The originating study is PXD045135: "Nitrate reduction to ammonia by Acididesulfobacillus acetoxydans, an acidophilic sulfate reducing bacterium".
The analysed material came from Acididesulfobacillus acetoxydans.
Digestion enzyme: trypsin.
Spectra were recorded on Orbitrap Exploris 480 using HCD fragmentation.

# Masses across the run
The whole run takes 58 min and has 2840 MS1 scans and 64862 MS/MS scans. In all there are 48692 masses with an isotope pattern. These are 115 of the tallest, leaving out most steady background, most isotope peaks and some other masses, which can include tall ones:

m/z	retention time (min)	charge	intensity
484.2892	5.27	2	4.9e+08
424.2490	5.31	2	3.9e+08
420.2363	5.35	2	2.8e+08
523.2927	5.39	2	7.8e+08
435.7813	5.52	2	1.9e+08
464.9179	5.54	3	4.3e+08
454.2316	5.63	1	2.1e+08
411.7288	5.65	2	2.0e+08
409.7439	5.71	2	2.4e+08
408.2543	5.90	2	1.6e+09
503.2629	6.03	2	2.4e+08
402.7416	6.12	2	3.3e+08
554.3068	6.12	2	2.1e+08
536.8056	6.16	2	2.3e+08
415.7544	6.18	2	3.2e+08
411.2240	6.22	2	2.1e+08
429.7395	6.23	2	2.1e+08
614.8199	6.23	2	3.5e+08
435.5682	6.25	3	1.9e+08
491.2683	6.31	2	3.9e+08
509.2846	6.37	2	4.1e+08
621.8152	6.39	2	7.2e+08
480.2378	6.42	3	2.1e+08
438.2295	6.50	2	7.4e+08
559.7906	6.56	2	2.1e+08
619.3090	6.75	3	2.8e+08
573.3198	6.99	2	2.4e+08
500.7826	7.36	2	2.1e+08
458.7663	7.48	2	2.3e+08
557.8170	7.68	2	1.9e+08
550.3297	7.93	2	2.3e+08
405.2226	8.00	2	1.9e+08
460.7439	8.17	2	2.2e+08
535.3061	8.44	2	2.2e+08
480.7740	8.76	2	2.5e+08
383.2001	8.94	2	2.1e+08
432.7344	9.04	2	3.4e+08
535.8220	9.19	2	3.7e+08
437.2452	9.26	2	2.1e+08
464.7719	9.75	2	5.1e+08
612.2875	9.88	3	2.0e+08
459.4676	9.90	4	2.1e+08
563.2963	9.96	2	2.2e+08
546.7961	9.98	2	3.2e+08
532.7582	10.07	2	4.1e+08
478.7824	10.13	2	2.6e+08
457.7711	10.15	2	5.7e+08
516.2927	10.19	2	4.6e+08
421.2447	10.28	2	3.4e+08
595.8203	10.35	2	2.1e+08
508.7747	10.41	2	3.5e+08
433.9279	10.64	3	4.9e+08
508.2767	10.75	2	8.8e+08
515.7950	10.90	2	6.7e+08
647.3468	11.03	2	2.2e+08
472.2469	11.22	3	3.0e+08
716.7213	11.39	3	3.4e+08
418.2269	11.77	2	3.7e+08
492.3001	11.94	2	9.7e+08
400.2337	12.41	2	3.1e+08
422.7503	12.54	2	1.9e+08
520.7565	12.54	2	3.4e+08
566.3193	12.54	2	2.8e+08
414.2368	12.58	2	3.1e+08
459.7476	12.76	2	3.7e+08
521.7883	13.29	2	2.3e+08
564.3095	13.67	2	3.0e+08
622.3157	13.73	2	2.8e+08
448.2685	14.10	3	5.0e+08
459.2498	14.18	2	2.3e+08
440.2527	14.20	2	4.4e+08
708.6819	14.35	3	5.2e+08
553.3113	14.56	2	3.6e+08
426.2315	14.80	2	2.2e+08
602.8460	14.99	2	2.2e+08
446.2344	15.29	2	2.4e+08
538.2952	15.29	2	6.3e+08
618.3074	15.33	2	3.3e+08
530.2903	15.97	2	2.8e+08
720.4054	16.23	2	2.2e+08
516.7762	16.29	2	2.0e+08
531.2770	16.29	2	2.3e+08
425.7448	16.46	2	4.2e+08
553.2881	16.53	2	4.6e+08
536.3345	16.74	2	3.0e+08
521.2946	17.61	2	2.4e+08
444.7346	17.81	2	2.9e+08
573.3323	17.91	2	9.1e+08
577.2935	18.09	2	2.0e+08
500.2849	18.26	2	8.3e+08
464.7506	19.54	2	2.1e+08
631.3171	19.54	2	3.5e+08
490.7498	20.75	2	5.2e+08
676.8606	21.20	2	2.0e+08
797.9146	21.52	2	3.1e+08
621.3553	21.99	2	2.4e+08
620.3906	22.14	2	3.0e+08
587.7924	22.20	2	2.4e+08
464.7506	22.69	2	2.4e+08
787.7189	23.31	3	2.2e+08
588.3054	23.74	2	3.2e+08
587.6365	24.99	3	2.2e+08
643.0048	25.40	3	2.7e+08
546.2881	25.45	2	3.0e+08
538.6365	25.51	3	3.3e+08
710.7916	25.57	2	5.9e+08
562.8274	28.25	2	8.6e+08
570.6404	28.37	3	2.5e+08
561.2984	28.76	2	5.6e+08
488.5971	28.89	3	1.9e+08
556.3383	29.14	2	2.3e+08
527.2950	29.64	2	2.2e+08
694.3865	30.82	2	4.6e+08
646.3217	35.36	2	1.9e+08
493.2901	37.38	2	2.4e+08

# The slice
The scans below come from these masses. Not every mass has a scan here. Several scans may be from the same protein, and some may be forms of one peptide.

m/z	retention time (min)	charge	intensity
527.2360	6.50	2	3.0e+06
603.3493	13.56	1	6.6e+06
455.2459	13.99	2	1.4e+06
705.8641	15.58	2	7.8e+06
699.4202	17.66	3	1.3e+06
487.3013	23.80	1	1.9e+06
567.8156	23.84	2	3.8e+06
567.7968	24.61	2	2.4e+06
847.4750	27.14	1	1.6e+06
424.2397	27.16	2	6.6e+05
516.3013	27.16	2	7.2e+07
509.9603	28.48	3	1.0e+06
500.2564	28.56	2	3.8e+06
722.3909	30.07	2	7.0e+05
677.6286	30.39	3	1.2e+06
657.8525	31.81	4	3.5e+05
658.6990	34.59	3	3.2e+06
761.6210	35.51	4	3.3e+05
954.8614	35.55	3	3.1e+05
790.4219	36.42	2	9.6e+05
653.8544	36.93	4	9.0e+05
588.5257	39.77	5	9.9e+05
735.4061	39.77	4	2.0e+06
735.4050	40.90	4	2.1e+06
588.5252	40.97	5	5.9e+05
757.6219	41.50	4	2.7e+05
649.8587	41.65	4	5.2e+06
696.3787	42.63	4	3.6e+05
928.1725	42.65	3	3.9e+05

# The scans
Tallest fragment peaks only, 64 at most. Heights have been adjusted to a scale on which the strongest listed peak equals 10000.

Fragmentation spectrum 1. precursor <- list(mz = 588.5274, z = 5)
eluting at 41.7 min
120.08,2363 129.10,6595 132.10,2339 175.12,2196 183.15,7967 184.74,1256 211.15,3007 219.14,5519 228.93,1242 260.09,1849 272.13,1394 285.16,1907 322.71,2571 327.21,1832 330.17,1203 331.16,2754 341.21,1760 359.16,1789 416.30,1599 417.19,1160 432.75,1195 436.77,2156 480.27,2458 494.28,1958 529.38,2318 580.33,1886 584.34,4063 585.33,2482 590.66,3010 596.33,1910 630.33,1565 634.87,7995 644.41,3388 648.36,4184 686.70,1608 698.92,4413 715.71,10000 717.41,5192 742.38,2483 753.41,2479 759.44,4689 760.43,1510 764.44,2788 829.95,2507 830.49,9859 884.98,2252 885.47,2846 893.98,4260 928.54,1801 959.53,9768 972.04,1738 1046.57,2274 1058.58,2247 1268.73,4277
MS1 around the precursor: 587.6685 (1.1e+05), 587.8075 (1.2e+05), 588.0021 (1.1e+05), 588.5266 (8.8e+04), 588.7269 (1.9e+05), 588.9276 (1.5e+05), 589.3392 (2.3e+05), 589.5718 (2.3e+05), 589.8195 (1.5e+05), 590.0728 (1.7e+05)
Sequence: VDKGLAPLSDGVQMMKPIADLDDLLKR
Reliability: 99%
Source protein: fructose-bisphosphate aldolase (DEACI_0562, A0A8S0WYF7)
Fragment matches: {"175.12": "y1", "416.30": "y3", "529.38": "y4", "644.41": "y5", "322.71": "y5²⁺", "759.44": "y6", "436.77": "y7²⁺", "494.28": "y8²⁺", "1058.58": "y9", "1268.73": "y11", "634.87": "y11²⁺", "698.92": "y12²⁺", "764.44": "y13²⁺", "829.95": "y14²⁺", "893.98": "y15²⁺", "596.33": "y15³⁺", "972.04": "y17²⁺", "648.36": "y17³⁺", "686.70": "y18³⁺", "715.71": "y19³⁺", "753.41": "y20³⁺", "584.34": "b6", "341.21": "b7²⁺", "884.98": "y15-H2O²⁺", "885.47": "y15-NH3²⁺", "432.75": "b9-NH3²⁺", "183.15": "int. PL-CO", "211.15": "int. PL", "260.09": "int. SDG", "272.13": "int. DGV", "285.16": "int. GVQ", "359.16": "int. SDGV"}
Another precursor seems to contribute: TRLQAFLESL (2+, m/z 589.34): y1 132.10, y2 219.14, b6 717.41, b7 830.49, b8 959.53, b9 1046.57

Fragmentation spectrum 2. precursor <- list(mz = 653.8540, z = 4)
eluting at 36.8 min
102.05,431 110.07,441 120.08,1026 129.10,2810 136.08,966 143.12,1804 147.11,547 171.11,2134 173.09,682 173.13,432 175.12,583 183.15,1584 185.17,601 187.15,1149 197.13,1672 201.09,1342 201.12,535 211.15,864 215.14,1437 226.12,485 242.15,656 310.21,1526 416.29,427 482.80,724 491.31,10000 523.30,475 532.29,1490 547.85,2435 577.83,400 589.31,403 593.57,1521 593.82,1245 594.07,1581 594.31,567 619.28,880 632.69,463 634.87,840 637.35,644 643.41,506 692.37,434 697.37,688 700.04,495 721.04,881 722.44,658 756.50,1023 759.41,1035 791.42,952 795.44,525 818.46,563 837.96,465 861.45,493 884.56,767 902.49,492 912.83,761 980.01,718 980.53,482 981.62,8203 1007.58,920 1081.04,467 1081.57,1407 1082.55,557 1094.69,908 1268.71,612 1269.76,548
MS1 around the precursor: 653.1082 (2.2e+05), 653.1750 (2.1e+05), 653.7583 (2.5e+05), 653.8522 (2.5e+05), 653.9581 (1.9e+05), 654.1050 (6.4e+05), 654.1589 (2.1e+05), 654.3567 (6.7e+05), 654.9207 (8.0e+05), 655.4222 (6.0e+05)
Sequence: GLAPLSDGVQMM(+15.99)KPIADLDDLLKR
Reliability: 45%
Lower-ranked matches: GLAPLSDGVQM(+15.99)MKPIADLDDLLKR 40%
Source protein: fructose-bisphosphate aldolase (DEACI_0562, A0A8S0WYF7)
Fragment matches under the best match: {"175.12": "y1", "416.29": "y3", "1268.71": "y11", "634.87": "y11²⁺", "837.96": "y14²⁺", "980.01": "y17²⁺", "1081.04": "y19²⁺", "721.04": "y19³⁺", "593.57": "y21⁴⁺", "171.11": "b2", "242.15": "b3", "577.83": "y10-NH3²⁺", "143.12": "a2", "593.82": "y21⁴⁺ M+1", "594.07": "y21⁴⁺ M+2", "594.31": "y21⁴⁺ M+3"}

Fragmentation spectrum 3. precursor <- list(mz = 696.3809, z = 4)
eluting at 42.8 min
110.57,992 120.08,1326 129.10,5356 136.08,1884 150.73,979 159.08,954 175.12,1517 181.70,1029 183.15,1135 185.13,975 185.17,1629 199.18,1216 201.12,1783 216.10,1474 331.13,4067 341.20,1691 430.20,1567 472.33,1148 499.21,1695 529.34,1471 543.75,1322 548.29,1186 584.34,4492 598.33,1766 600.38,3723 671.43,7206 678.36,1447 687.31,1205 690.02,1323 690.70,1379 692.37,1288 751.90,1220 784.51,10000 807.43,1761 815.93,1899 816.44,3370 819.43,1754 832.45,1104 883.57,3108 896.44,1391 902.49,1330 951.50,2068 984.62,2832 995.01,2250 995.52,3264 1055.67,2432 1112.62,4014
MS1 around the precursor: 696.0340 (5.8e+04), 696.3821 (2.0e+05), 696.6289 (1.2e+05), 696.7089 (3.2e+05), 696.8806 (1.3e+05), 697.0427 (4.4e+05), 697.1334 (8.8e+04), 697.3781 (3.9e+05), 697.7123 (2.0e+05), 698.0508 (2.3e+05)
Against scan 1, this peptide measures about 156.11 Da lighter. Shared peaks include that scan's b6 and b7²⁺. Shifted by that mass, divided by the ion's charge: that scan's y9 to 902.49 (y8 here), y11 to 1112.62 (y10 here), y14²⁺ to 751.90 (y13²⁺ here), y15²⁺ to 815.93 (y14²⁺ here).
Sequence: VDKGLAPLSDGVQMMKPIADLDDLLK
Reliability: 90%
Source protein: fructose-bisphosphate aldolase (DEACI_0562, A0A8S0WYF7)
Fragment matches: {"902.49": "y8", "1112.62": "y10", "751.90": "y13²⁺", "815.93": "y14²⁺", "951.50": "y17²⁺", "995.01": "y18²⁺", "584.34": "b6", "341.20": "b7²⁺", "129.10": "y1-H2O", "548.29": "y10-NH3²⁺", "807.43": "y14-NH3²⁺", "995.52": "y18²⁺ M+1"}
Another precursor seems to contribute: TNDVAGDGTTTATVLAQAIIR (3+, m/z 696.71): y1 175.12, b2 216.10, b3 331.13, b4 430.20, y4 472.33, y5 600.38, y6 671.43, y7 784.51, y8 883.57, y9 984.62, y10 1055.67

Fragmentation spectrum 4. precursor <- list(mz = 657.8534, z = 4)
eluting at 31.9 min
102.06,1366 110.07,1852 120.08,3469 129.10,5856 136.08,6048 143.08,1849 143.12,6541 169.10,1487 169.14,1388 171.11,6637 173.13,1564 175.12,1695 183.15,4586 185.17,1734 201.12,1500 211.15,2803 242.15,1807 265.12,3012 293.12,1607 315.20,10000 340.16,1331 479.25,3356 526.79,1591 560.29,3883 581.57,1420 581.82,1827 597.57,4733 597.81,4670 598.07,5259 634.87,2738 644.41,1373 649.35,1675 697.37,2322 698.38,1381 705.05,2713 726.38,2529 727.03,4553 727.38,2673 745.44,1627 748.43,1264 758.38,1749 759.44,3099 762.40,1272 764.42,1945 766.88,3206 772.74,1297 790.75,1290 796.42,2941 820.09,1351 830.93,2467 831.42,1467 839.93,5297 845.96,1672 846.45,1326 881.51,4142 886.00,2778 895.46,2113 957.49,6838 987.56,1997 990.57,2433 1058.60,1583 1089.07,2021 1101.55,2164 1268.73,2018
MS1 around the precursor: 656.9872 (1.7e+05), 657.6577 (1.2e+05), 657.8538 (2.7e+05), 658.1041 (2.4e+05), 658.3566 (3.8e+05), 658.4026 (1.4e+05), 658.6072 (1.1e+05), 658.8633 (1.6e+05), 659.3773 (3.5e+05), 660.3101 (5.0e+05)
Compared with scan 1, the neutral mass is about 310.22 Da lighter. Recurring here: that scan's y1, y5, y6, y9, y11 and y11²⁺.
Sequence: GLAPLSDGVQM(+15.99)M(+15.99)KPIADLDDLLKR
Reliability: 90%
Source protein: fructose-bisphosphate aldolase (DEACI_0562, A0A8S0WYF7)
Fragment matches: {"175.12": "y1", "644.41": "y5", "759.44": "y6", "987.56": "y8", "1058.60": "y9", "1268.73": "y11", "634.87": "y11²⁺", "845.96": "y14²⁺", "697.37": "y18³⁺", "1089.07": "y19²⁺", "726.38": "y19³⁺", "796.42": "y21³⁺", "597.57": "y21⁴⁺", "820.09": "y22³⁺", "171.11": "b2", "242.15": "b3", "143.12": "a2", "597.81": "y21⁴⁺ M+1"}

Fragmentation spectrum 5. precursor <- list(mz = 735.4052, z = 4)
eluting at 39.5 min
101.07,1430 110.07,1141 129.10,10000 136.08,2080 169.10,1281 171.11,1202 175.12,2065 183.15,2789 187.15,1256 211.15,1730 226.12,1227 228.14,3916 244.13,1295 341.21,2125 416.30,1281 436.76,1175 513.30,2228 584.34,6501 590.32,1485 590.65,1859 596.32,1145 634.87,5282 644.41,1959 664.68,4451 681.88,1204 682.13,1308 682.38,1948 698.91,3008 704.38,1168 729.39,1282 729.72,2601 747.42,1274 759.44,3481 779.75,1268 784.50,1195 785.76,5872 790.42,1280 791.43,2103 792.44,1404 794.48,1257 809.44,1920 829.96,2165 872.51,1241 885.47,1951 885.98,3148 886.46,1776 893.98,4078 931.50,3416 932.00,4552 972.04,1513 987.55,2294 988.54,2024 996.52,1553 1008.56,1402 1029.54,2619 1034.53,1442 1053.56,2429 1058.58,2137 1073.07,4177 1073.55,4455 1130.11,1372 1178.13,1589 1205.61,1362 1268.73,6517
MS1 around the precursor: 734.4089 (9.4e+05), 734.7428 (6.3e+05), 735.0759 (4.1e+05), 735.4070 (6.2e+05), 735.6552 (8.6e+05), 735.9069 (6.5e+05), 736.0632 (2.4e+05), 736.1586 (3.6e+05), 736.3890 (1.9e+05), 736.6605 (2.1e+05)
The same neutral mass as scan 1, in a different charge state, but 2 min earlier. Shared peaks include that scan's y9, y11, y11²⁺, y12²⁺, y14²⁺, y15²⁺, y15³⁺ and y17²⁺.
Sequence: VDKGLAPLSDGVQMMKPIADLDDLLKR
Reliability: 99%
Source protein: fructose-bisphosphate aldolase (DEACI_0562, A0A8S0WYF7)
Fragment matches: {"175.12": "y1", "416.30": "y3", "644.41": "y5", "759.44": "y6", "872.51": "y7", "436.76": "y7²⁺", "987.55": "y8", "1058.58": "y9", "1268.73": "y11", "634.87": "y11²⁺", "698.91": "y12²⁺", "829.96": "y14²⁺", "893.98": "y15²⁺", "596.32": "y15³⁺", "972.04": "y17²⁺", "1029.54": "y18²⁺", "1073.07": "y19²⁺", "1178.13": "y21²⁺", "785.76": "y21³⁺", "809.44": "y22³⁺", "681.88": "y25⁴⁺", "513.30": "b5", "584.34": "b6", "341.21": "b7²⁺", "794.48": "b8", "996.52": "b10", "1053.56": "b11", "1205.61": "b23²⁺", "885.47": "y15-NH3²⁺", "932.00": "b18-H2O²⁺", "169.10": "int. AP", "171.11": "int. GL", "183.15": "int. PL-CO", "211.15": "int. PL", "228.14": "int. VQ", "244.13": "int. DK", "101.07": "Imm-Q", "682.13": "y25⁴⁺ M+1", "682.38": "y25⁴⁺ M+2", "885.98": "y15-NH3²⁺ M+1"}

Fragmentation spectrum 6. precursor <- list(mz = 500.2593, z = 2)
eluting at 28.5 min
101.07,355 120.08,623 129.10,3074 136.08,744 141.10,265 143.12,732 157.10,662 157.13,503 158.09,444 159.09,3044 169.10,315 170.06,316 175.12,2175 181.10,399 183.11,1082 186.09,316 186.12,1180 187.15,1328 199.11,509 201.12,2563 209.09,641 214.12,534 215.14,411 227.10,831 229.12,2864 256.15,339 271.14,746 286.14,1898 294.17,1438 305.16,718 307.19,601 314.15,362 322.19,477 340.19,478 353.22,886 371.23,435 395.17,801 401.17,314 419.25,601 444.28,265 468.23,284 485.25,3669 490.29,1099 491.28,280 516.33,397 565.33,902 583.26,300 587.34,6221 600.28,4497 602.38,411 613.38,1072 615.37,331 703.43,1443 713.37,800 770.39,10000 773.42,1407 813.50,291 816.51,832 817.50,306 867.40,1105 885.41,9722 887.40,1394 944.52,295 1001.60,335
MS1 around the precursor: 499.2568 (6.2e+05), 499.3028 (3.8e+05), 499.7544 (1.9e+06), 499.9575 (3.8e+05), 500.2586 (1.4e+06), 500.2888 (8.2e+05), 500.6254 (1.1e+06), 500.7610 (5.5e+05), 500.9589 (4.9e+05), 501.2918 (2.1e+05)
Sequence: EPWPAMLR
Reliability: 95%
Source protein: Acetyl-coenzyme A synthetase (acsA, A0A8S0W2W4)
Fragment matches: {"175.12": "y1", "419.25": "y3", "490.29": "y4", "587.34": "y5", "294.17": "y5²⁺", "773.42": "y6", "227.10": "b2", "158.09": "y1-NH3", "209.09": "b2-H2O", "395.17": "b3-H2O", "199.11": "a2", "159.09": "Imm-W"}
Another precursor seems to contribute: IDGLDYFR (2+, m/z 499.75): b2 229.12, b3 286.14, y2 322.19, y3 485.25, y4 600.28, y5 713.37, y6 770.39, y7 885.41

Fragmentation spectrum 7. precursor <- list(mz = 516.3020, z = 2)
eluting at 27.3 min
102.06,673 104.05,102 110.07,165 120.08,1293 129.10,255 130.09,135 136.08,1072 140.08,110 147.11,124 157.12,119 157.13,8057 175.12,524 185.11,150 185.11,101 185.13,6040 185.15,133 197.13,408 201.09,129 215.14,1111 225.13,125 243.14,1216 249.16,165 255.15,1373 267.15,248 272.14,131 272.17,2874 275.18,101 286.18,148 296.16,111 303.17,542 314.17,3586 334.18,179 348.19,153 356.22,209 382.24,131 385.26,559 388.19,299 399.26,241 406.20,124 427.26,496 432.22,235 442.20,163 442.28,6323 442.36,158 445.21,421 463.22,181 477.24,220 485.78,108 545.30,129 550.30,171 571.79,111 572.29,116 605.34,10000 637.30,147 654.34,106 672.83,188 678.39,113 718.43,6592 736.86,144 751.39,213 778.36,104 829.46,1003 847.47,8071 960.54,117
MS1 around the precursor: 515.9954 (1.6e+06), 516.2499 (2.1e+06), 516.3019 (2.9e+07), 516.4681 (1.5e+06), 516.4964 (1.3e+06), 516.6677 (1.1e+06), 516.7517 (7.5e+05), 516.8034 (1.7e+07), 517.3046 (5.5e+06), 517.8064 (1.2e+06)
Sequence: ALELYGIPR
Reliability: 99%
Source protein: fructose-bisphosphate aldolase (DEACI_0562, A0A8S0WYF7)
Fragment matches: {"175.12": "y1", "272.17": "y2", "385.26": "y3", "442.28": "y4", "605.34": "y5", "303.17": "y5²⁺", "718.43": "y6", "847.47": "y7", "185.13": "b2", "314.17": "b3", "427.26": "b4", "255.15": "y2-NH3", "829.46": "y7-H2O", "296.16": "b3-H2O", "157.13": "a2", "286.18": "a3", "399.26": "a4", "215.14": "int. LE-CO", "225.13": "int. LE-H2O", "243.14": "int. LE", "334.18": "int. LYG", "356.22": "int. LEL", "388.19": "int. ELY-H2O", "406.20": "int. ELY", "463.22": "int. ELYG", "102.06": "Imm-E", "136.08": "Imm-Y"}

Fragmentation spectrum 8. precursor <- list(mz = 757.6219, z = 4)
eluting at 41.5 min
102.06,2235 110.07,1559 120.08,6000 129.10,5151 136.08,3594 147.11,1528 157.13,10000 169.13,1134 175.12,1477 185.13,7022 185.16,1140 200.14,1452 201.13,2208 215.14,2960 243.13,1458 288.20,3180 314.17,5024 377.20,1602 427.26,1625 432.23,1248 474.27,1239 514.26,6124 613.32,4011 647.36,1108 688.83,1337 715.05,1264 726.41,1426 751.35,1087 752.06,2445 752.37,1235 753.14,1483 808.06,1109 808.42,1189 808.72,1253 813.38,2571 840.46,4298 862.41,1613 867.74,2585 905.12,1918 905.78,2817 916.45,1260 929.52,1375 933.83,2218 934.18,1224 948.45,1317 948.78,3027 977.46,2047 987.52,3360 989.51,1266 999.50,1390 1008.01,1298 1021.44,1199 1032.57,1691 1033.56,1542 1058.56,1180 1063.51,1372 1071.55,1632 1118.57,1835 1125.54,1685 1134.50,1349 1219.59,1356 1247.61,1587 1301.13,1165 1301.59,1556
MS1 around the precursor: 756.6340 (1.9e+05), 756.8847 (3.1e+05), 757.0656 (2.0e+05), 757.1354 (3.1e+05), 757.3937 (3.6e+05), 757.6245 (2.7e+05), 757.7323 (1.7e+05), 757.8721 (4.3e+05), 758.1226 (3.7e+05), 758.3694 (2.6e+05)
Relative to scan 7, the neutral mass is about 1995.87 Da heavier. Recurring here: that scan's b2, b3, b4 and y1. Shifted by that mass, divided by the ion's charge: scan 7's y5²⁺ to 1301.13 (y22²⁺ here).
Sequence: ALELYGIPRDSYSGEEEMFNLVHAMR
Reliability: 99%
Source protein: fructose-bisphosphate aldolase (DEACI_0562, A0A8S0WYF7)
Fragment matches: {"175.12": "y1", "377.20": "y3", "514.26": "y4", "613.32": "y5", "726.41": "y6", "840.46": "y7", "987.52": "y8", "1118.57": "y9", "1247.61": "y10", "688.83": "y11²⁺", "1134.50": "y19²⁺", "1219.59": "y21²⁺", "813.38": "y21³⁺", "1301.13": "y22²⁺", "867.74": "y22³⁺", "948.45": "y24³⁺", "185.13": "b2", "314.17": "b3", "427.26": "b4", "157.13": "a2", "215.14": "int. LE-CO", "243.13": "int. LE", "102.06": "Imm-E", "110.07": "Imm-H", "120.08": "Imm-F", "136.08": "Imm-Y", "948.78": "y24³⁺ M+1"}

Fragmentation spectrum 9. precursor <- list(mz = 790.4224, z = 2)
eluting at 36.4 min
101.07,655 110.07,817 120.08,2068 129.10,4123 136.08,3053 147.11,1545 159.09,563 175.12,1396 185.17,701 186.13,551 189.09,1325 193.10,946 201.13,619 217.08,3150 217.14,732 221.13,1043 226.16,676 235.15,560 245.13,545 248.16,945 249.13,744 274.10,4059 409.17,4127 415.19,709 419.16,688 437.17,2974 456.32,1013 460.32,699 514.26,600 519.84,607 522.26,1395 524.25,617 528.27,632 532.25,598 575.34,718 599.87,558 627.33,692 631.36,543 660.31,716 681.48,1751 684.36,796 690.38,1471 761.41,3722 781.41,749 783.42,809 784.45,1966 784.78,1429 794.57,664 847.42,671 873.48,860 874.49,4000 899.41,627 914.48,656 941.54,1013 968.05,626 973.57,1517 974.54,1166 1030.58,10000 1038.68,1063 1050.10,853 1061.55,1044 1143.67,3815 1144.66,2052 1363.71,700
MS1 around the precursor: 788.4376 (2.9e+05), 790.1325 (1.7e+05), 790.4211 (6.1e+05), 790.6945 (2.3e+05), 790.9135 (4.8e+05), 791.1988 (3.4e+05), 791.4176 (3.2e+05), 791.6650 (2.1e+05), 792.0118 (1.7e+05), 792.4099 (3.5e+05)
Sequence: SEGYIGVLADDLVTK
Reliability: 99%
Source protein: tRNA uridine 5-carboxymethylaminomethyl modification enzyme MnmG (mnmG, A0A8S0XAH6)
Fragment matches: {"147.11": "y1", "248.16": "y2", "460.32": "y4", "575.34": "y5", "690.38": "y6", "761.41": "y7", "874.49": "y8", "973.57": "y9", "1030.58": "y10", "1143.67": "y11", "217.08": "b2", "274.10": "b3", "437.17": "b4", "129.10": "y1-H2O", "419.16": "b4-H2O", "532.25": "b5-H2O", "189.09": "a2", "409.17": "a4", "781.41": "precursor-H2O²⁺", "201.13": "int. VT", "415.19": "int. LADD", "136.08": "Imm-Y"}

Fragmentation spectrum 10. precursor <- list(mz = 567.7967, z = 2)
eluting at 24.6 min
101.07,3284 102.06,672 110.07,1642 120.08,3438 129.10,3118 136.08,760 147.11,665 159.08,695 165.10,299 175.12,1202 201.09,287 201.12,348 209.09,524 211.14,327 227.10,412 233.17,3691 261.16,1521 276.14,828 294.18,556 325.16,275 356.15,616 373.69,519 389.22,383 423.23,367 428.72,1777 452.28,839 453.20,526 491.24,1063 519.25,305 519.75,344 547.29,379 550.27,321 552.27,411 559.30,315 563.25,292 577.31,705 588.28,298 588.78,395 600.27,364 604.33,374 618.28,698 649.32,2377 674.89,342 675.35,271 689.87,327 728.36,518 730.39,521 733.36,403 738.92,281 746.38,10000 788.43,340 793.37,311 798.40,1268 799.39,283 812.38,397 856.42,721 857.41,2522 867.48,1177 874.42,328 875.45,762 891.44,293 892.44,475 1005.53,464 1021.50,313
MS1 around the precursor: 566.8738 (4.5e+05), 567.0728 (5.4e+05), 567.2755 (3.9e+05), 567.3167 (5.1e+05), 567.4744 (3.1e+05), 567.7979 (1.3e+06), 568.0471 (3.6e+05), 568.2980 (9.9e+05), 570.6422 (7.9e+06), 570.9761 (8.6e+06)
Sequence: LFQPPEEFK
Reliability: 99%
Source protein: Acetyl-coenzyme A synthetase (acsA, A0A8S0W2W4)
Fragment matches: {"147.11": "y1", "294.18": "y2", "423.23": "y3", "552.27": "y4", "649.32": "y5", "325.16": "y5²⁺", "746.38": "y6", "373.69": "y6²⁺", "1021.50": "y8", "261.16": "b2", "389.22": "b3", "129.10": "y1-H2O", "728.36": "y6-H2O", "856.42": "y7-H2O", "857.41": "y7-NH3", "428.72": "y7-H2O²⁺", "233.17": "a2", "209.09": "int. PE-H2O", "227.10": "int. PE", "276.14": "int. FQ", "356.15": "int. PEE", "600.27": "int. PPEEF", "101.07": "Imm-Q", "102.06": "Imm-E", "120.08": "Imm-F"}

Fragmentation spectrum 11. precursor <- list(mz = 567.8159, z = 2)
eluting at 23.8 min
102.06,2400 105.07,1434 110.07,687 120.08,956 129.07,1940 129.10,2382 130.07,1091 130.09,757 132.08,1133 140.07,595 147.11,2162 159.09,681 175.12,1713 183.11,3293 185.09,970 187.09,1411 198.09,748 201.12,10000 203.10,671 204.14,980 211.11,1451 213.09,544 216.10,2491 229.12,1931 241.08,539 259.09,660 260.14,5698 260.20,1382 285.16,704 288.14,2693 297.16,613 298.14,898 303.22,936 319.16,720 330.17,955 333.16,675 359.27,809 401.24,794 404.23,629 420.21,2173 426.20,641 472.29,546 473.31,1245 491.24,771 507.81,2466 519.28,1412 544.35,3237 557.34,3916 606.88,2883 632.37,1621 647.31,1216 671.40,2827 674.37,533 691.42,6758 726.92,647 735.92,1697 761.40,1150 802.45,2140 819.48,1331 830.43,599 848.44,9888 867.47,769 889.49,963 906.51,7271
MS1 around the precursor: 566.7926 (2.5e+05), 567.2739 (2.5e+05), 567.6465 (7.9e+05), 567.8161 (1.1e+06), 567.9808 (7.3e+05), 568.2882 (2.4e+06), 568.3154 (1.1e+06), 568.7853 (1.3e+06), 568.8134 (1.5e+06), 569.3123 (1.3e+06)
Sequence: EVSQFANVLK
Reliability: 99%
Source protein: Acetyl-coenzyme A synthetase (acsA, A0A8S0W2W4)
Fragment matches: {"147.11": "y1", "260.20": "y2", "359.27": "y3", "473.31": "y4", "544.35": "y5", "691.42": "y6", "819.48": "y7", "906.51": "y8", "229.12": "b2", "129.10": "y1-H2O", "130.09": "y1-NH3", "802.45": "y7-NH3", "889.49": "y8-NH3", "211.11": "b2-H2O", "298.14": "b3-H2O", "426.20": "b4-H2O", "102.06": "a1", "201.12": "a2", "285.16": "int. ANV", "333.16": "int. FAN", "120.08": "Imm-F"}
Another precursor seems to contribute: TWSELVTDGK (2+, m/z 568.28): y2 204.14, b2 288.14, y3 319.16, y4 420.21, y5 519.28, y6 632.37, y8 848.44

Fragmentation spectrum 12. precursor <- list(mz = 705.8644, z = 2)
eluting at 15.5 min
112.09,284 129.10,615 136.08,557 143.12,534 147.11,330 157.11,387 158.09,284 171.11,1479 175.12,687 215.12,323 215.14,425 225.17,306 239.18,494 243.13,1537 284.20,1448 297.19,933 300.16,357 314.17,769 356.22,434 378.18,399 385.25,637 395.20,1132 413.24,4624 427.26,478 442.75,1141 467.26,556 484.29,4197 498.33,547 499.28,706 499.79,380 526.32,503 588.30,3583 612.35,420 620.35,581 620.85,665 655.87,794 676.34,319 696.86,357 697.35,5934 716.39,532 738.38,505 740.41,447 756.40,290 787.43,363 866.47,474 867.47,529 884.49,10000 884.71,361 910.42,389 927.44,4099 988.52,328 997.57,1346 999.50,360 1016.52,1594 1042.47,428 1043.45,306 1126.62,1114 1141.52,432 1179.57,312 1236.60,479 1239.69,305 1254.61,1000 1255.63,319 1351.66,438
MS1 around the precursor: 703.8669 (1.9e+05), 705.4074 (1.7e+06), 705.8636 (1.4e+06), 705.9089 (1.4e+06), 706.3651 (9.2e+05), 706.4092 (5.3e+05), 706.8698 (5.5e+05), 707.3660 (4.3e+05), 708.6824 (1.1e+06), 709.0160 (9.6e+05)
Sequence: RIVDQQFEYGR
Reliability: 99%
Source protein: fructose-bisphosphate aldolase (DEACI_0562, A0A8S0WYF7)
Fragment matches: {"175.12": "y1", "395.20": "y3", "927.44": "y7", "1042.47": "y8", "1141.52": "y9", "1254.61": "y10", "484.29": "b4", "612.35": "b5", "740.41": "b6", "1016.52": "b8", "1179.57": "b9", "1236.60": "b10", "157.11": "y1-H2O", "158.09": "y1-NH3", "215.12": "y2-NH3", "378.18": "y3-NH3", "910.42": "y7-NH3", "467.26": "b4-NH3", "999.50": "b8-NH3", "988.52": "a8", "696.86": "precursor-H2O²⁺", "697.35": "precursor-NH3²⁺", "112.09": "Imm-R-NH3", "136.08": "Imm-Y"}
Another precursor seems to contribute: VAIEIPAKPENTK (2+, m/z 705.41): y1 147.11, b2 171.11, b3 284.20, b4 413.24, b5 526.32, y5 588.30, y6 716.39, y7 787.43, y8 884.49, y9 997.57, y11 1239.69

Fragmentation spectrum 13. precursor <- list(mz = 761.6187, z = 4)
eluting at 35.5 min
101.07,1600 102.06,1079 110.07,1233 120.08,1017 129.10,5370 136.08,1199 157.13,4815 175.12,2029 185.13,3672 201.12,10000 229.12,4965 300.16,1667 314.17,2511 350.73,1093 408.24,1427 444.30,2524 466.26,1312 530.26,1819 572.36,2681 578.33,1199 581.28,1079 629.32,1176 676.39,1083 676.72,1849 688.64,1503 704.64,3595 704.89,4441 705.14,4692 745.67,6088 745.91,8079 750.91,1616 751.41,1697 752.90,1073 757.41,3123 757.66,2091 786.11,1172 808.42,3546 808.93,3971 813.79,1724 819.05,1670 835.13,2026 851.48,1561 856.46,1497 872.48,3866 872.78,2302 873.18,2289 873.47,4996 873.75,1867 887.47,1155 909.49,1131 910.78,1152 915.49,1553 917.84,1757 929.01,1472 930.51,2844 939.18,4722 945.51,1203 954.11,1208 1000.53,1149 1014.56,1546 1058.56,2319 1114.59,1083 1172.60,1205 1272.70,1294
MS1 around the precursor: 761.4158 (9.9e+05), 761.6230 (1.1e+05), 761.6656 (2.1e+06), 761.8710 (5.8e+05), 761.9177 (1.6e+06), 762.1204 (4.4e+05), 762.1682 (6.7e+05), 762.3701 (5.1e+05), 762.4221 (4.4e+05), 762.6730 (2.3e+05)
Compared with scan 8, the neutral mass is about 15.99 Da heavier. The peaks in common include that scan's b2, b3 and y1. Moved by the same mass: scan 8's y5 to 629.32, y7 to 856.46.
Sequence: ALELYGIPRDSYSGEEEMFNLVHAM(+15.99)R
Reliability: 60%
Source protein: fructose-bisphosphate aldolase (DEACI_0562, A0A8S0WYF7), if the peptide is right
Fragment matches: {"175.12": "y1", "530.26": "y4", "629.32": "y5", "856.46": "y7", "910.78": "y23³⁺", "185.13": "b2", "314.17": "b3", "157.13": "a2", "102.06": "Imm-E", "110.07": "Imm-H", "120.08": "Imm-F", "136.08": "Imm-Y"}
Another precursor seems to contribute: DIAQLM(+15.99)KAEGLIKDVETIQDDKQGVIR (4+, m/z 761.42): b2 229.12, b3 300.16, y4 444.30, y5 572.36, b8 887.47, y8 930.51, y9 1058.56, y11 1272.70

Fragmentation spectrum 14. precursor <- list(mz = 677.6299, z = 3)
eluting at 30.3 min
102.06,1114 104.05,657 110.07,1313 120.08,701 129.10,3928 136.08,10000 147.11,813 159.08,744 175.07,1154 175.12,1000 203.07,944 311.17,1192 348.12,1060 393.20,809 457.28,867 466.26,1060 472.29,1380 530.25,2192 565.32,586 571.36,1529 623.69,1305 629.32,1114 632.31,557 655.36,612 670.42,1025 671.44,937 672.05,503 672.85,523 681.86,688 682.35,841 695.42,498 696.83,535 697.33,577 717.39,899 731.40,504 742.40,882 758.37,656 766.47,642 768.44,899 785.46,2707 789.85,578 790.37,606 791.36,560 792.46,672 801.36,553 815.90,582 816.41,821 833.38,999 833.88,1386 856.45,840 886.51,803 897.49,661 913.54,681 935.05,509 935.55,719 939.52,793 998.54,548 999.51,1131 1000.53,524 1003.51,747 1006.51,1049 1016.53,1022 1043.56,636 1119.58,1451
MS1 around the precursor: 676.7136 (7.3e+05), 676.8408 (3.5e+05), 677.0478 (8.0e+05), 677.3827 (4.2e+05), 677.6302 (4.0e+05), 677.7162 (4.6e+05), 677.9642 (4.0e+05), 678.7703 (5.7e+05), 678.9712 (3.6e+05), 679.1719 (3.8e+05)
Sequence: DSYSGEEEMFNLVHAM(+15.99)R
Reliability: 99%
Source protein: fructose-bisphosphate aldolase (DEACI_0562, A0A8S0WYF7)
Fragment matches: {"175.12": "y1", "393.20": "y3", "530.25": "y4", "629.32": "y5", "742.40": "y6", "856.45": "y7", "1003.51": "y8", "632.31": "y10²⁺", "696.83": "y11²⁺", "789.85": "y13²⁺", "833.38": "y14²⁺", "203.07": "b2", "466.26": "y4-CH4SO", "792.46": "y7-CH4SO", "939.52": "y8-CH4SO", "348.12": "b3-H2O", "175.07": "a2", "102.06": "Imm-E", "104.05": "Imm-M", "110.07": "Imm-H", "120.08": "Imm-F", "136.08": "Imm-Y", "697.33": "y11²⁺ M+1", "833.88": "y14²⁺ M+1"}

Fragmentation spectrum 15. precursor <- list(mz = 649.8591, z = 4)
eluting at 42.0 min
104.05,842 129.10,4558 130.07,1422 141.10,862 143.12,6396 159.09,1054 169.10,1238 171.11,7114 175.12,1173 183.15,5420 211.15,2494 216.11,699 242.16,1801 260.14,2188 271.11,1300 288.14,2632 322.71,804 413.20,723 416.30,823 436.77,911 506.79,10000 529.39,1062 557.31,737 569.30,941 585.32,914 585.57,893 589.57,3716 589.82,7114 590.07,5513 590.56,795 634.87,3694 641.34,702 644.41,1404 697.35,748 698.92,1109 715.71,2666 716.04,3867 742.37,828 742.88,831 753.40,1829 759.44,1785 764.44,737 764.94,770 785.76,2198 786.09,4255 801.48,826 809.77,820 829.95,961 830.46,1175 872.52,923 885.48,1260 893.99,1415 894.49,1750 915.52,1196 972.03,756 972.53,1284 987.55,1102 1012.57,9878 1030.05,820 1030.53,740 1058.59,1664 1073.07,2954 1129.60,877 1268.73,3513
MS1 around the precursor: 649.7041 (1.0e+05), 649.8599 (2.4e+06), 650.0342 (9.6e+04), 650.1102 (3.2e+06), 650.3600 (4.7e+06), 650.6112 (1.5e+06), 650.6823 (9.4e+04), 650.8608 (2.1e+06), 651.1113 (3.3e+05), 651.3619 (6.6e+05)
Against scan 4, the neutral mass is about 31.98 Da lighter. Recurring here: that scan's b3, y1, y5, y6, y8, y9, y11 and y11²⁺. Moved by the same mass, divided by the ion's charge: scan 4's y19²⁺ to 1073.07, y19³⁺ to 715.71, y21³⁺ to 785.76, y21⁴⁺ to 589.57.
Sequence: GLAPLSDGVQMMKPIADLDDLLKR
Reliability: 99%
Source protein: fructose-bisphosphate aldolase (DEACI_0562, A0A8S0WYF7)
Fragment matches: {"175.12": "y1", "416.30": "y3", "529.39": "y4", "644.41": "y5", "322.71": "y5²⁺", "759.44": "y6", "872.52": "y7", "436.77": "y7²⁺", "987.55": "y8", "1058.59": "y9", "1268.73": "y11", "634.87": "y11²⁺", "698.92": "y12²⁺", "764.44": "y13²⁺", "829.95": "y14²⁺", "893.99": "y15²⁺", "972.03": "y17²⁺", "1073.07": "y19²⁺", "715.71": "y19³⁺", "1129.60": "y20²⁺", "753.40": "y20³⁺", "785.76": "y21³⁺", "589.57": "y21⁴⁺", "171.11": "b2", "242.16": "b3", "885.48": "y15-NH3²⁺", "143.12": "a2", "413.20": "int. PLSD", "569.30": "int. PLSDGV", "104.05": "Imm-M", "589.82": "y21⁴⁺ M+1", "590.07": "y21⁴⁺ M+2", "716.04": "y19³⁺ M+1", "764.94": "y13²⁺ M+1", "786.09": "y21³⁺ M+1", "894.49": "y15²⁺ M+1", "972.53": "y17²⁺ M+1"}

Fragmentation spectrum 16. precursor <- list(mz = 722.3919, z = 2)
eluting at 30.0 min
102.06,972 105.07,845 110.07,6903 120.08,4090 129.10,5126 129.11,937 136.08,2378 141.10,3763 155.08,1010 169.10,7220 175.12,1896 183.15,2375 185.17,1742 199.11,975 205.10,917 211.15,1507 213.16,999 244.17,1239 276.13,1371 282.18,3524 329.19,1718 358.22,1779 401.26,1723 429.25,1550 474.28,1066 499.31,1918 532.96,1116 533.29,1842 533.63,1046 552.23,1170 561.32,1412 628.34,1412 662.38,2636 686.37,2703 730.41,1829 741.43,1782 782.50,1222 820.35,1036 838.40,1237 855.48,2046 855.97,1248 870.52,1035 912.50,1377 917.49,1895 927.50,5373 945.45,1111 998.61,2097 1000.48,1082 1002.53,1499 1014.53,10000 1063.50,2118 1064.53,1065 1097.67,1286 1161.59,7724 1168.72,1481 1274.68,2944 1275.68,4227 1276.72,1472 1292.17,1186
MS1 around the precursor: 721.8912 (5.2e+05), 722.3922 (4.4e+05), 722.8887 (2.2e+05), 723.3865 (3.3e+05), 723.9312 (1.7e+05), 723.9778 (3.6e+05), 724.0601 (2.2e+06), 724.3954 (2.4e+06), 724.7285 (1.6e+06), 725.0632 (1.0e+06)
Sequence: APLFSGEIEGIGPR picked at isotope +1
Reliability: 99%
Source protein: tRNA uridine 5-carboxymethylaminomethyl modification enzyme MnmG (mnmG, A0A8S0XAH6)
Fragment matches: {"175.12": "y1", "329.19": "y3", "499.31": "y5", "628.34": "y6", "741.43": "y7", "927.50": "y9", "1014.53": "y10", "1161.59": "y11", "1274.68": "y12", "686.37": "y13²⁺", "169.10": "b2", "282.18": "b3", "429.25": "b4", "141.10": "a2", "401.26": "a4", "155.08": "int. GP", "183.15": "int. PL-CO", "211.15": "int. PL", "358.22": "int. PLF", "102.06": "Imm-E", "120.08": "Imm-F", "129.11": "Imm-R", "1275.68": "y12 M+1"}

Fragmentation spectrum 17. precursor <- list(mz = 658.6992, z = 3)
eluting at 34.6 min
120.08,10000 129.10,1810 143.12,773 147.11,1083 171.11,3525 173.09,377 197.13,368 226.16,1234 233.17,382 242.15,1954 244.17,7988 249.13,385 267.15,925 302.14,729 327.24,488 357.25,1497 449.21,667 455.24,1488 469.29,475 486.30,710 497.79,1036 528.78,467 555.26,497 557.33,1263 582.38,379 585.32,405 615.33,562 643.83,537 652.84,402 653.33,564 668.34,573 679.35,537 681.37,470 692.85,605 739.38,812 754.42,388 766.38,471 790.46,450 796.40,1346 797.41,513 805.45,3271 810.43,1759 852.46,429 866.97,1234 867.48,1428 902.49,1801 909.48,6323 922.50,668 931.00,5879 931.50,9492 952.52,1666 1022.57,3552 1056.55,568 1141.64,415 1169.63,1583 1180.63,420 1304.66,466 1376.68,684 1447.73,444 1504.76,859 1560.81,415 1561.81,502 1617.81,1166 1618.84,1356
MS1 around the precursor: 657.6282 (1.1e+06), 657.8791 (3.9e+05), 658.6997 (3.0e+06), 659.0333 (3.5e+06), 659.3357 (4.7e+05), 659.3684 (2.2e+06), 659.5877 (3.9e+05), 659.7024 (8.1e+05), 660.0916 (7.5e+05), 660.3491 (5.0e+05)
Sequence: IGALARPDDIFFTAELPK
Reliability: 99%
Source protein: Acetyl-coenzyme A synthetase (acsA, A0A8S0W2W4)
Fragment matches: {"147.11": "y1", "244.17": "y2", "357.25": "y3", "486.30": "y4", "557.33": "y5", "805.45": "y7", "952.52": "y8", "1180.63": "y10", "810.43": "y14²⁺", "866.97": "y15²⁺", "902.49": "y16²⁺", "931.00": "y17²⁺", "171.11": "b2", "242.15": "b3", "582.38": "b6", "909.48": "b9", "455.24": "b9²⁺", "1022.57": "b10", "1169.63": "b11", "585.32": "b11²⁺", "129.10": "y1-H2O", "226.16": "y2-H2O", "143.12": "a2", "1141.64": "a11", "173.09": "int. TA", "249.13": "int. FT", "302.14": "int. TAE", "449.21": "int. FTAE", "120.08": "Imm-F", "867.48": "y15²⁺ M+1", "931.50": "y17²⁺ M+1"}

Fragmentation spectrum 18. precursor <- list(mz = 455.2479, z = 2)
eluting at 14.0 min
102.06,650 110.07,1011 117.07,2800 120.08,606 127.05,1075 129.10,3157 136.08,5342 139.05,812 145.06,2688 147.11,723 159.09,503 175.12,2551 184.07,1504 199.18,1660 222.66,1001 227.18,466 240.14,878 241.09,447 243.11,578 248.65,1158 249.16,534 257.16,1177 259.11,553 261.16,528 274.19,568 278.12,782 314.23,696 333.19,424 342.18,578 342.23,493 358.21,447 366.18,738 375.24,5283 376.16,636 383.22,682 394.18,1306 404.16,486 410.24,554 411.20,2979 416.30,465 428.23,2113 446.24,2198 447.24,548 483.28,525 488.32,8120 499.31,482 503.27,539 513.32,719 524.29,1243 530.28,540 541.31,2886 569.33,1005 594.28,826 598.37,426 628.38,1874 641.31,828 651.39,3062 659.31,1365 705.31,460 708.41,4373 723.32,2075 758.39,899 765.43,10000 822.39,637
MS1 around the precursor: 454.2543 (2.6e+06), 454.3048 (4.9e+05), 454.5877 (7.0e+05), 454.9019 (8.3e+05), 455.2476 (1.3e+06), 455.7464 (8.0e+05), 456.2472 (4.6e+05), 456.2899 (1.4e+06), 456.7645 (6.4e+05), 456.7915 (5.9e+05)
Sequence: GSGGYLTVR
Reliability: 99%
Source protein: Acetyl-coenzyme A synthetase (acsA, A0A8S0W2W4)
Fragment matches: {"175.12": "y1", "274.19": "y2", "375.24": "y3", "488.32": "y4", "651.39": "y5", "708.41": "y6", "765.43": "y7", "383.22": "y7²⁺", "145.06": "b2", "259.11": "b4", "257.16": "y2-NH3", "358.21": "y3-NH3", "127.05": "b2-H2O", "184.07": "b3-H2O", "241.09": "b4-H2O", "404.16": "b5-H2O", "117.07": "a2", "446.24": "precursor-H2O²⁺", "278.12": "int. GGY", "136.08": "Imm-Y"}
Another precursor seems to contribute: KGQNIVEM(+15.99)NWK (3+, m/z 454.90): y1 147.11, y2 333.19, b4 428.23, y3 447.24, b5 541.31, y4 594.28, y5 723.32, y6 822.39

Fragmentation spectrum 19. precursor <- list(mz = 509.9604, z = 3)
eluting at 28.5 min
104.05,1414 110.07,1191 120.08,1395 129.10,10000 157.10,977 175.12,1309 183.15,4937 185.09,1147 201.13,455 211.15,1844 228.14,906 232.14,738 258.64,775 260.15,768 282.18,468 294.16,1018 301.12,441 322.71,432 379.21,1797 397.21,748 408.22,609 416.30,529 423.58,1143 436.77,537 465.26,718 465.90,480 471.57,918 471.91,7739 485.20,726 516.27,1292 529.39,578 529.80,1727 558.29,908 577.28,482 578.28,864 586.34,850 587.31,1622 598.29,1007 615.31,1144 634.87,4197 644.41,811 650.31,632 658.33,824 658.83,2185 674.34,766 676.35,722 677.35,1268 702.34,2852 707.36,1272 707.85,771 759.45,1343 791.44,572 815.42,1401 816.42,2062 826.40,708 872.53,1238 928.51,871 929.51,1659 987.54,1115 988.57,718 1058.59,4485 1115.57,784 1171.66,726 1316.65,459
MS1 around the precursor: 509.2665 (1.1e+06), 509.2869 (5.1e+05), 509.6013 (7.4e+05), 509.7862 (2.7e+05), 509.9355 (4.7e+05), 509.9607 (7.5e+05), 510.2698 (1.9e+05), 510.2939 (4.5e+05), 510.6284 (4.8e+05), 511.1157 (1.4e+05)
Compared with scan 15, the neutral mass is about 1068.55 Da lighter. Shared peaks include that scan's y5, y5²⁺, y6, y7, y7²⁺, y8, y9 and y11²⁺.
Sequence: MKPIADLDDLLKR
Reliability: 99%
Source protein: fructose-bisphosphate aldolase (DEACI_0562, A0A8S0WYF7)
Fragment matches: {"175.12": "y1", "416.30": "y3", "529.39": "y4", "644.41": "y5", "322.71": "y5²⁺", "759.45": "y6", "872.53": "y7", "436.77": "y7²⁺", "987.54": "y8", "1058.59": "y9", "529.80": "y9²⁺", "1171.66": "y10", "586.34": "y10²⁺", "634.87": "y11²⁺", "423.58": "y11³⁺", "260.15": "b2", "282.18": "int. PIA", "397.21": "int. PIAD", "104.05": "Imm-M"}

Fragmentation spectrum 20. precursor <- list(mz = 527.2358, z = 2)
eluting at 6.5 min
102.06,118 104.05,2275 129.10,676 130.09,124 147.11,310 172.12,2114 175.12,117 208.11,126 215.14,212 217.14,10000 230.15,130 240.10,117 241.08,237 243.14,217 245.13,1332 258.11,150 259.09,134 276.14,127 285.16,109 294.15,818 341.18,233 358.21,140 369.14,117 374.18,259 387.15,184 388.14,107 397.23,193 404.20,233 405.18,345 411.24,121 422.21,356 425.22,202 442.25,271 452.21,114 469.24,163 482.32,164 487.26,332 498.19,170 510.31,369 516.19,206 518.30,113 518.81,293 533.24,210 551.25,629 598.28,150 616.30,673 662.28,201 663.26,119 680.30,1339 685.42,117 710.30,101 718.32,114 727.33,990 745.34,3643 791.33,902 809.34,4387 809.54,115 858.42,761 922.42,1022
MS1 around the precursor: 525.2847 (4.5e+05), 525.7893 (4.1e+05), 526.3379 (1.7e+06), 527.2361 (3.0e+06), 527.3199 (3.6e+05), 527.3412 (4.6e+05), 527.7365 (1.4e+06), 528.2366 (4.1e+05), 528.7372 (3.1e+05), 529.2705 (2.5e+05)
Sequence: MIEEEQM(+15.99)K
Reliability: 99%
Source protein: Large ribosomal subunit protein bL19 (rplS, A0A8S0W4Z3)
Fragment matches: {"147.11": "y1", "294.15": "y2", "422.21": "y3", "551.25": "y4", "680.30": "y5", "809.34": "y6", "922.42": "y7", "245.13": "b2", "374.18": "b3", "129.10": "y1-H2O", "130.09": "y1-NH3", "230.15": "y2-CH4SO", "276.14": "y2-H2O", "358.21": "y3-CH4SO", "404.20": "y3-H2O", "405.18": "y3-NH3", "487.26": "y4-CH4SO", "533.24": "y4-H2O", "616.30": "y5-CH4SO", "662.28": "y5-H2O", "745.34": "y6-CH4SO", "791.33": "y6-H2O", "858.42": "y7-CH4SO", "217.14": "a2", "215.14": "int. IE-CO", "240.10": "int. EQ-H2O", "241.08": "int. EE-H2O", "243.14": "int. IE", "258.11": "int. EQ", "259.09": "int. EE", "388.14": "int. EEE", "516.19": "int. EEEQ", "102.06": "Imm-E", "104.05": "Imm-M"}

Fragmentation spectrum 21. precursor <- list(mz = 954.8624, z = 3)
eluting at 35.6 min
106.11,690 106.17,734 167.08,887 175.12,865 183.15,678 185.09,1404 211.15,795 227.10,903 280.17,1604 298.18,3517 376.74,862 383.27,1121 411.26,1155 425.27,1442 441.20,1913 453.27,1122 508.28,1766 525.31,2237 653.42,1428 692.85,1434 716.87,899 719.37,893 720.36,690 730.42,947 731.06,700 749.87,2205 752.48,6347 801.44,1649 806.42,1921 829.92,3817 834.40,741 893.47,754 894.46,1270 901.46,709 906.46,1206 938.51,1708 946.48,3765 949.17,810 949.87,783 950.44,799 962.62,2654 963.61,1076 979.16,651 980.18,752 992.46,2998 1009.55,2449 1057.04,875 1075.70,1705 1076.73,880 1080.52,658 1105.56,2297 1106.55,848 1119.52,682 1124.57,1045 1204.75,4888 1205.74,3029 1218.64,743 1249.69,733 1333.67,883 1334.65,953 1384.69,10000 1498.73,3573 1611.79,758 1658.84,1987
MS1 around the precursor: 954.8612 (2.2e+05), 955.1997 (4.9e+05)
Sequence: RIAAAGLVPIIEPEVDILSADKAESER
Reliability: 99%
Source protein: fructose-bisphosphate aldolase (DEACI_0562, A0A8S0WYF7)
Fragment matches: {"175.12": "y1", "719.37": "y6", "834.40": "y7", "992.46": "y9", "1105.56": "y10", "1218.64": "y11", "1333.67": "y12", "716.87": "y13²⁺", "1658.84": "y15", "829.92": "y15²⁺", "653.42": "b7", "752.48": "b8", "376.74": "b8²⁺", "425.27": "b9²⁺", "962.62": "b10", "1075.70": "b11", "1204.75": "b12", "949.17": "precursor-NH3³⁺", "441.20": "int. PEVD", "453.27": "int. PIIE"}

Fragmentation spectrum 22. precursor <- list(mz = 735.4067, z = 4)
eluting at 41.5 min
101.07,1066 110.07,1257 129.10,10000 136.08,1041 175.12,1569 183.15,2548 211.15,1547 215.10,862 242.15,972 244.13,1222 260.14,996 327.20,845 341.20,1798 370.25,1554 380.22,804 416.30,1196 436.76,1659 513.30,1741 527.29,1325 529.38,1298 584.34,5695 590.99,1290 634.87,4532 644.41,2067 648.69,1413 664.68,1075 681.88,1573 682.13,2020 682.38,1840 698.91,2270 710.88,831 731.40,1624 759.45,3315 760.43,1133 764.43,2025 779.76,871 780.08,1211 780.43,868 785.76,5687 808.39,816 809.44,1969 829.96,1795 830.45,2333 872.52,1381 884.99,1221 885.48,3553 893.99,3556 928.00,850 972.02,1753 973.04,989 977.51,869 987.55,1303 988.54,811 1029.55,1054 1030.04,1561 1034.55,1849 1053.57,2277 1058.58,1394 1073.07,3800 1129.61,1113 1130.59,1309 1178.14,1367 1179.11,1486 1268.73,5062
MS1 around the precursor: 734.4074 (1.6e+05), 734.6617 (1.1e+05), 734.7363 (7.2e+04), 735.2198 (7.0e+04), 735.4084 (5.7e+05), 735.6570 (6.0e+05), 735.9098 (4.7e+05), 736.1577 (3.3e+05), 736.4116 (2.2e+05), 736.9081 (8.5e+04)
Same neutral mass as scan 1, at another charge and at about the same time. The peaks in common include scan 1's y9, y11, y11²⁺, y12²⁺, y13²⁺, y14²⁺, y15²⁺ and y17²⁺.
Sequence: VDKGLAPLSDGVQMMKPIADLDDLLKR
Reliability: 99%
Source protein: fructose-bisphosphate aldolase (DEACI_0562, A0A8S0WYF7)
Fragment matches: {"175.12": "y1", "416.30": "y3", "529.38": "y4", "644.41": "y5", "759.45": "y6", "380.22": "y6²⁺", "872.52": "y7", "436.76": "y7²⁺", "987.55": "y8", "1058.58": "y9", "1268.73": "y11", "634.87": "y11²⁺", "698.91": "y12²⁺", "764.43": "y13²⁺", "829.96": "y14²⁺", "893.99": "y15²⁺", "972.02": "y17²⁺", "1029.55": "y18²⁺", "1073.07": "y19²⁺", "1129.61": "y20²⁺", "1178.14": "y21²⁺", "785.76": "y21³⁺", "809.44": "y22³⁺", "681.88": "y25⁴⁺", "215.10": "b2", "513.30": "b5", "584.34": "b6", "341.20": "b7²⁺", "1053.57": "b11", "527.29": "b11²⁺", "884.99": "y15-H2O²⁺", "885.48": "y15-NH3²⁺", "183.15": "int. PL-CO", "211.15": "int. PL", "242.15": "int. GLA", "244.13": "int. DK", "260.14": "int. MK", "370.25": "int. KGLA", "101.07": "Imm-Q", "682.13": "y25⁴⁺ M+1", "682.38": "y25⁴⁺ M+2", "1030.04": "y18²⁺ M+1"}

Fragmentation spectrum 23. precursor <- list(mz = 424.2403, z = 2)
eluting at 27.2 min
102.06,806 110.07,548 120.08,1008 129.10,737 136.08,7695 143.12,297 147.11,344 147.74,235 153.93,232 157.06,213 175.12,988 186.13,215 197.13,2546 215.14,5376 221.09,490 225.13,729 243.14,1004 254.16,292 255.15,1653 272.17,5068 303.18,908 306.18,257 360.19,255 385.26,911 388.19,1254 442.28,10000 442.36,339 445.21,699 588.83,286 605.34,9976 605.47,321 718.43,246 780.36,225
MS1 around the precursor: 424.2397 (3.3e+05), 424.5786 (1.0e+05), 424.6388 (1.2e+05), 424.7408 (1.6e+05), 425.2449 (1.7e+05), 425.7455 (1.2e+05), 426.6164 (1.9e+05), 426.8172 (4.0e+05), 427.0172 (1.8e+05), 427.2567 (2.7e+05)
Relative to scan 7, this peptide measures about 184.12 Da lighter. The two peak together, so the shorter may have broken off the longer in the ion source. The peaks in common include that scan's y1, y2, y3, y4, y5, y5²⁺ and y6. Shifted by that mass: that scan's b4 to 243.14 (b2 here).
Sequence: ELYGIPR
Reliability: 99%
Source protein: fructose-bisphosphate aldolase (DEACI_0562, A0A8S0WYF7)
Fragment matches: {"175.12": "y1", "272.17": "y2", "385.26": "y3", "442.28": "y4", "605.34": "y5", "303.18": "y5²⁺", "718.43": "y6", "243.14": "b2", "254.16": "y2-H2O", "255.15": "y2-NH3", "225.13": "b2-H2O", "388.19": "b3-H2O", "445.21": "b4-H2O", "102.06": "a1", "215.14": "a2", "221.09": "int. YG", "136.08": "Imm-Y"}

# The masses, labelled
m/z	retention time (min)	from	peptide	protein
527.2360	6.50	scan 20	MIEEEQM(+15.99)K	rplS
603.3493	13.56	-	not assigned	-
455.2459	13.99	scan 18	GSGGYLTVR	acsA
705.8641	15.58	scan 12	RIVDQQFEYGR	fructose-bisphosphate aldolase (A0A8S0WYF7)
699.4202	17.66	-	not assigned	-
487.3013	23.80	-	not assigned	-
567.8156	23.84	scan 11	EVSQFANVLK	acsA
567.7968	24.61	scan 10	LFQPPEEFK	acsA
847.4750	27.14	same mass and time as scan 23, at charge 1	ELYGIPR	fructose-bisphosphate aldolase (A0A8S0WYF7)
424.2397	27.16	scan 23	ELYGIPR	fructose-bisphosphate aldolase (A0A8S0WYF7)
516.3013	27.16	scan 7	ALELYGIPR	fructose-bisphosphate aldolase (A0A8S0WYF7)
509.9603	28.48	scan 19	MKPIADLDDLLKR	fructose-bisphosphate aldolase (A0A8S0WYF7)
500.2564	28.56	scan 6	EPWPAMLR	acsA
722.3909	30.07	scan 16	APLFSGEIEGIGPR picked at isotope +1	mnmG
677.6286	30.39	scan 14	DSYSGEEEMFNLVHAM(+15.99)R	fructose-bisphosphate aldolase (A0A8S0WYF7)
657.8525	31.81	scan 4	GLAPLSDGVQM(+15.99)M(+15.99)KPIADLDDLLKR	fructose-bisphosphate aldolase (A0A8S0WYF7)
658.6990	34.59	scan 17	IGALARPDDIFFTAELPK	acsA
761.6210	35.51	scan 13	ALELYGIPRDSYSGEEEMFNLVHAM(+15.99)R (uncertain)	fructose-bisphosphate aldolase (A0A8S0WYF7), if the peptide is right
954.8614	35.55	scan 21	RIAAAGLVPIIEPEVDILSADKAESER	fructose-bisphosphate aldolase (A0A8S0WYF7)
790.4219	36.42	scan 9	SEGYIGVLADDLVTK	mnmG
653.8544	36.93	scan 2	GLAPLSDGVQMM(+15.99)KPIADLDDLLKR (site uncertain)	fructose-bisphosphate aldolase (A0A8S0WYF7)
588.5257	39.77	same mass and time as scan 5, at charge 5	VDKGLAPLSDGVQMMKPIADLDDLLKR	fructose-bisphosphate aldolase (A0A8S0WYF7)
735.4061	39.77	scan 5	VDKGLAPLSDGVQMMKPIADLDDLLKR	fructose-bisphosphate aldolase (A0A8S0WYF7)
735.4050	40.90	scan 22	VDKGLAPLSDGVQMMKPIADLDDLLKR	fructose-bisphosphate aldolase (A0A8S0WYF7)
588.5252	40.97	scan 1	VDKGLAPLSDGVQMMKPIADLDDLLKR	fructose-bisphosphate aldolase (A0A8S0WYF7)
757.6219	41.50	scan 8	ALELYGIPRDSYSGEEEMFNLVHAMR	fructose-bisphosphate aldolase (A0A8S0WYF7)
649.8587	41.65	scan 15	GLAPLSDGVQMMKPIADLDDLLKR	fructose-bisphosphate aldolase (A0A8S0WYF7)
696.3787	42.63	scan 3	VDKGLAPLSDGVQMMKPIADLDDLLK	fructose-bisphosphate aldolase (A0A8S0WYF7)
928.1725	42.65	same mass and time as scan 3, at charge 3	VDKGLAPLSDGVQMMKPIADLDDLLK	fructose-bisphosphate aldolase (A0A8S0WYF7)

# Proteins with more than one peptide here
- Scans 1, 2, 3, 4, 5, 7, 8, 12, 14, 15, 19, 21, 22 and 23: 10 peptides of fructose-bisphosphate aldolase (DEACI_0562, A0A8S0WYF7). These scans cover residues 40-65, 114-140 and 165-202 of its 306 residues. Scan 13 may belong here too.
- Scans 6, 10, 11, 17 and 18: 5 peptides of Acetyl-coenzyme A synthetase (acsA, A0A8S0W2W4). These scans cover residues 15-23, 118-127, 459-475 and 587-604 of its 647 residues.
- Scans 9 and 16: 2 peptides of tRNA uridine 5-carboxymethylaminomethyl modification enzyme MnmG (mnmG, A0A8S0XAH6). These scans cover residues 268-281 and 412-426 of its 637 residues.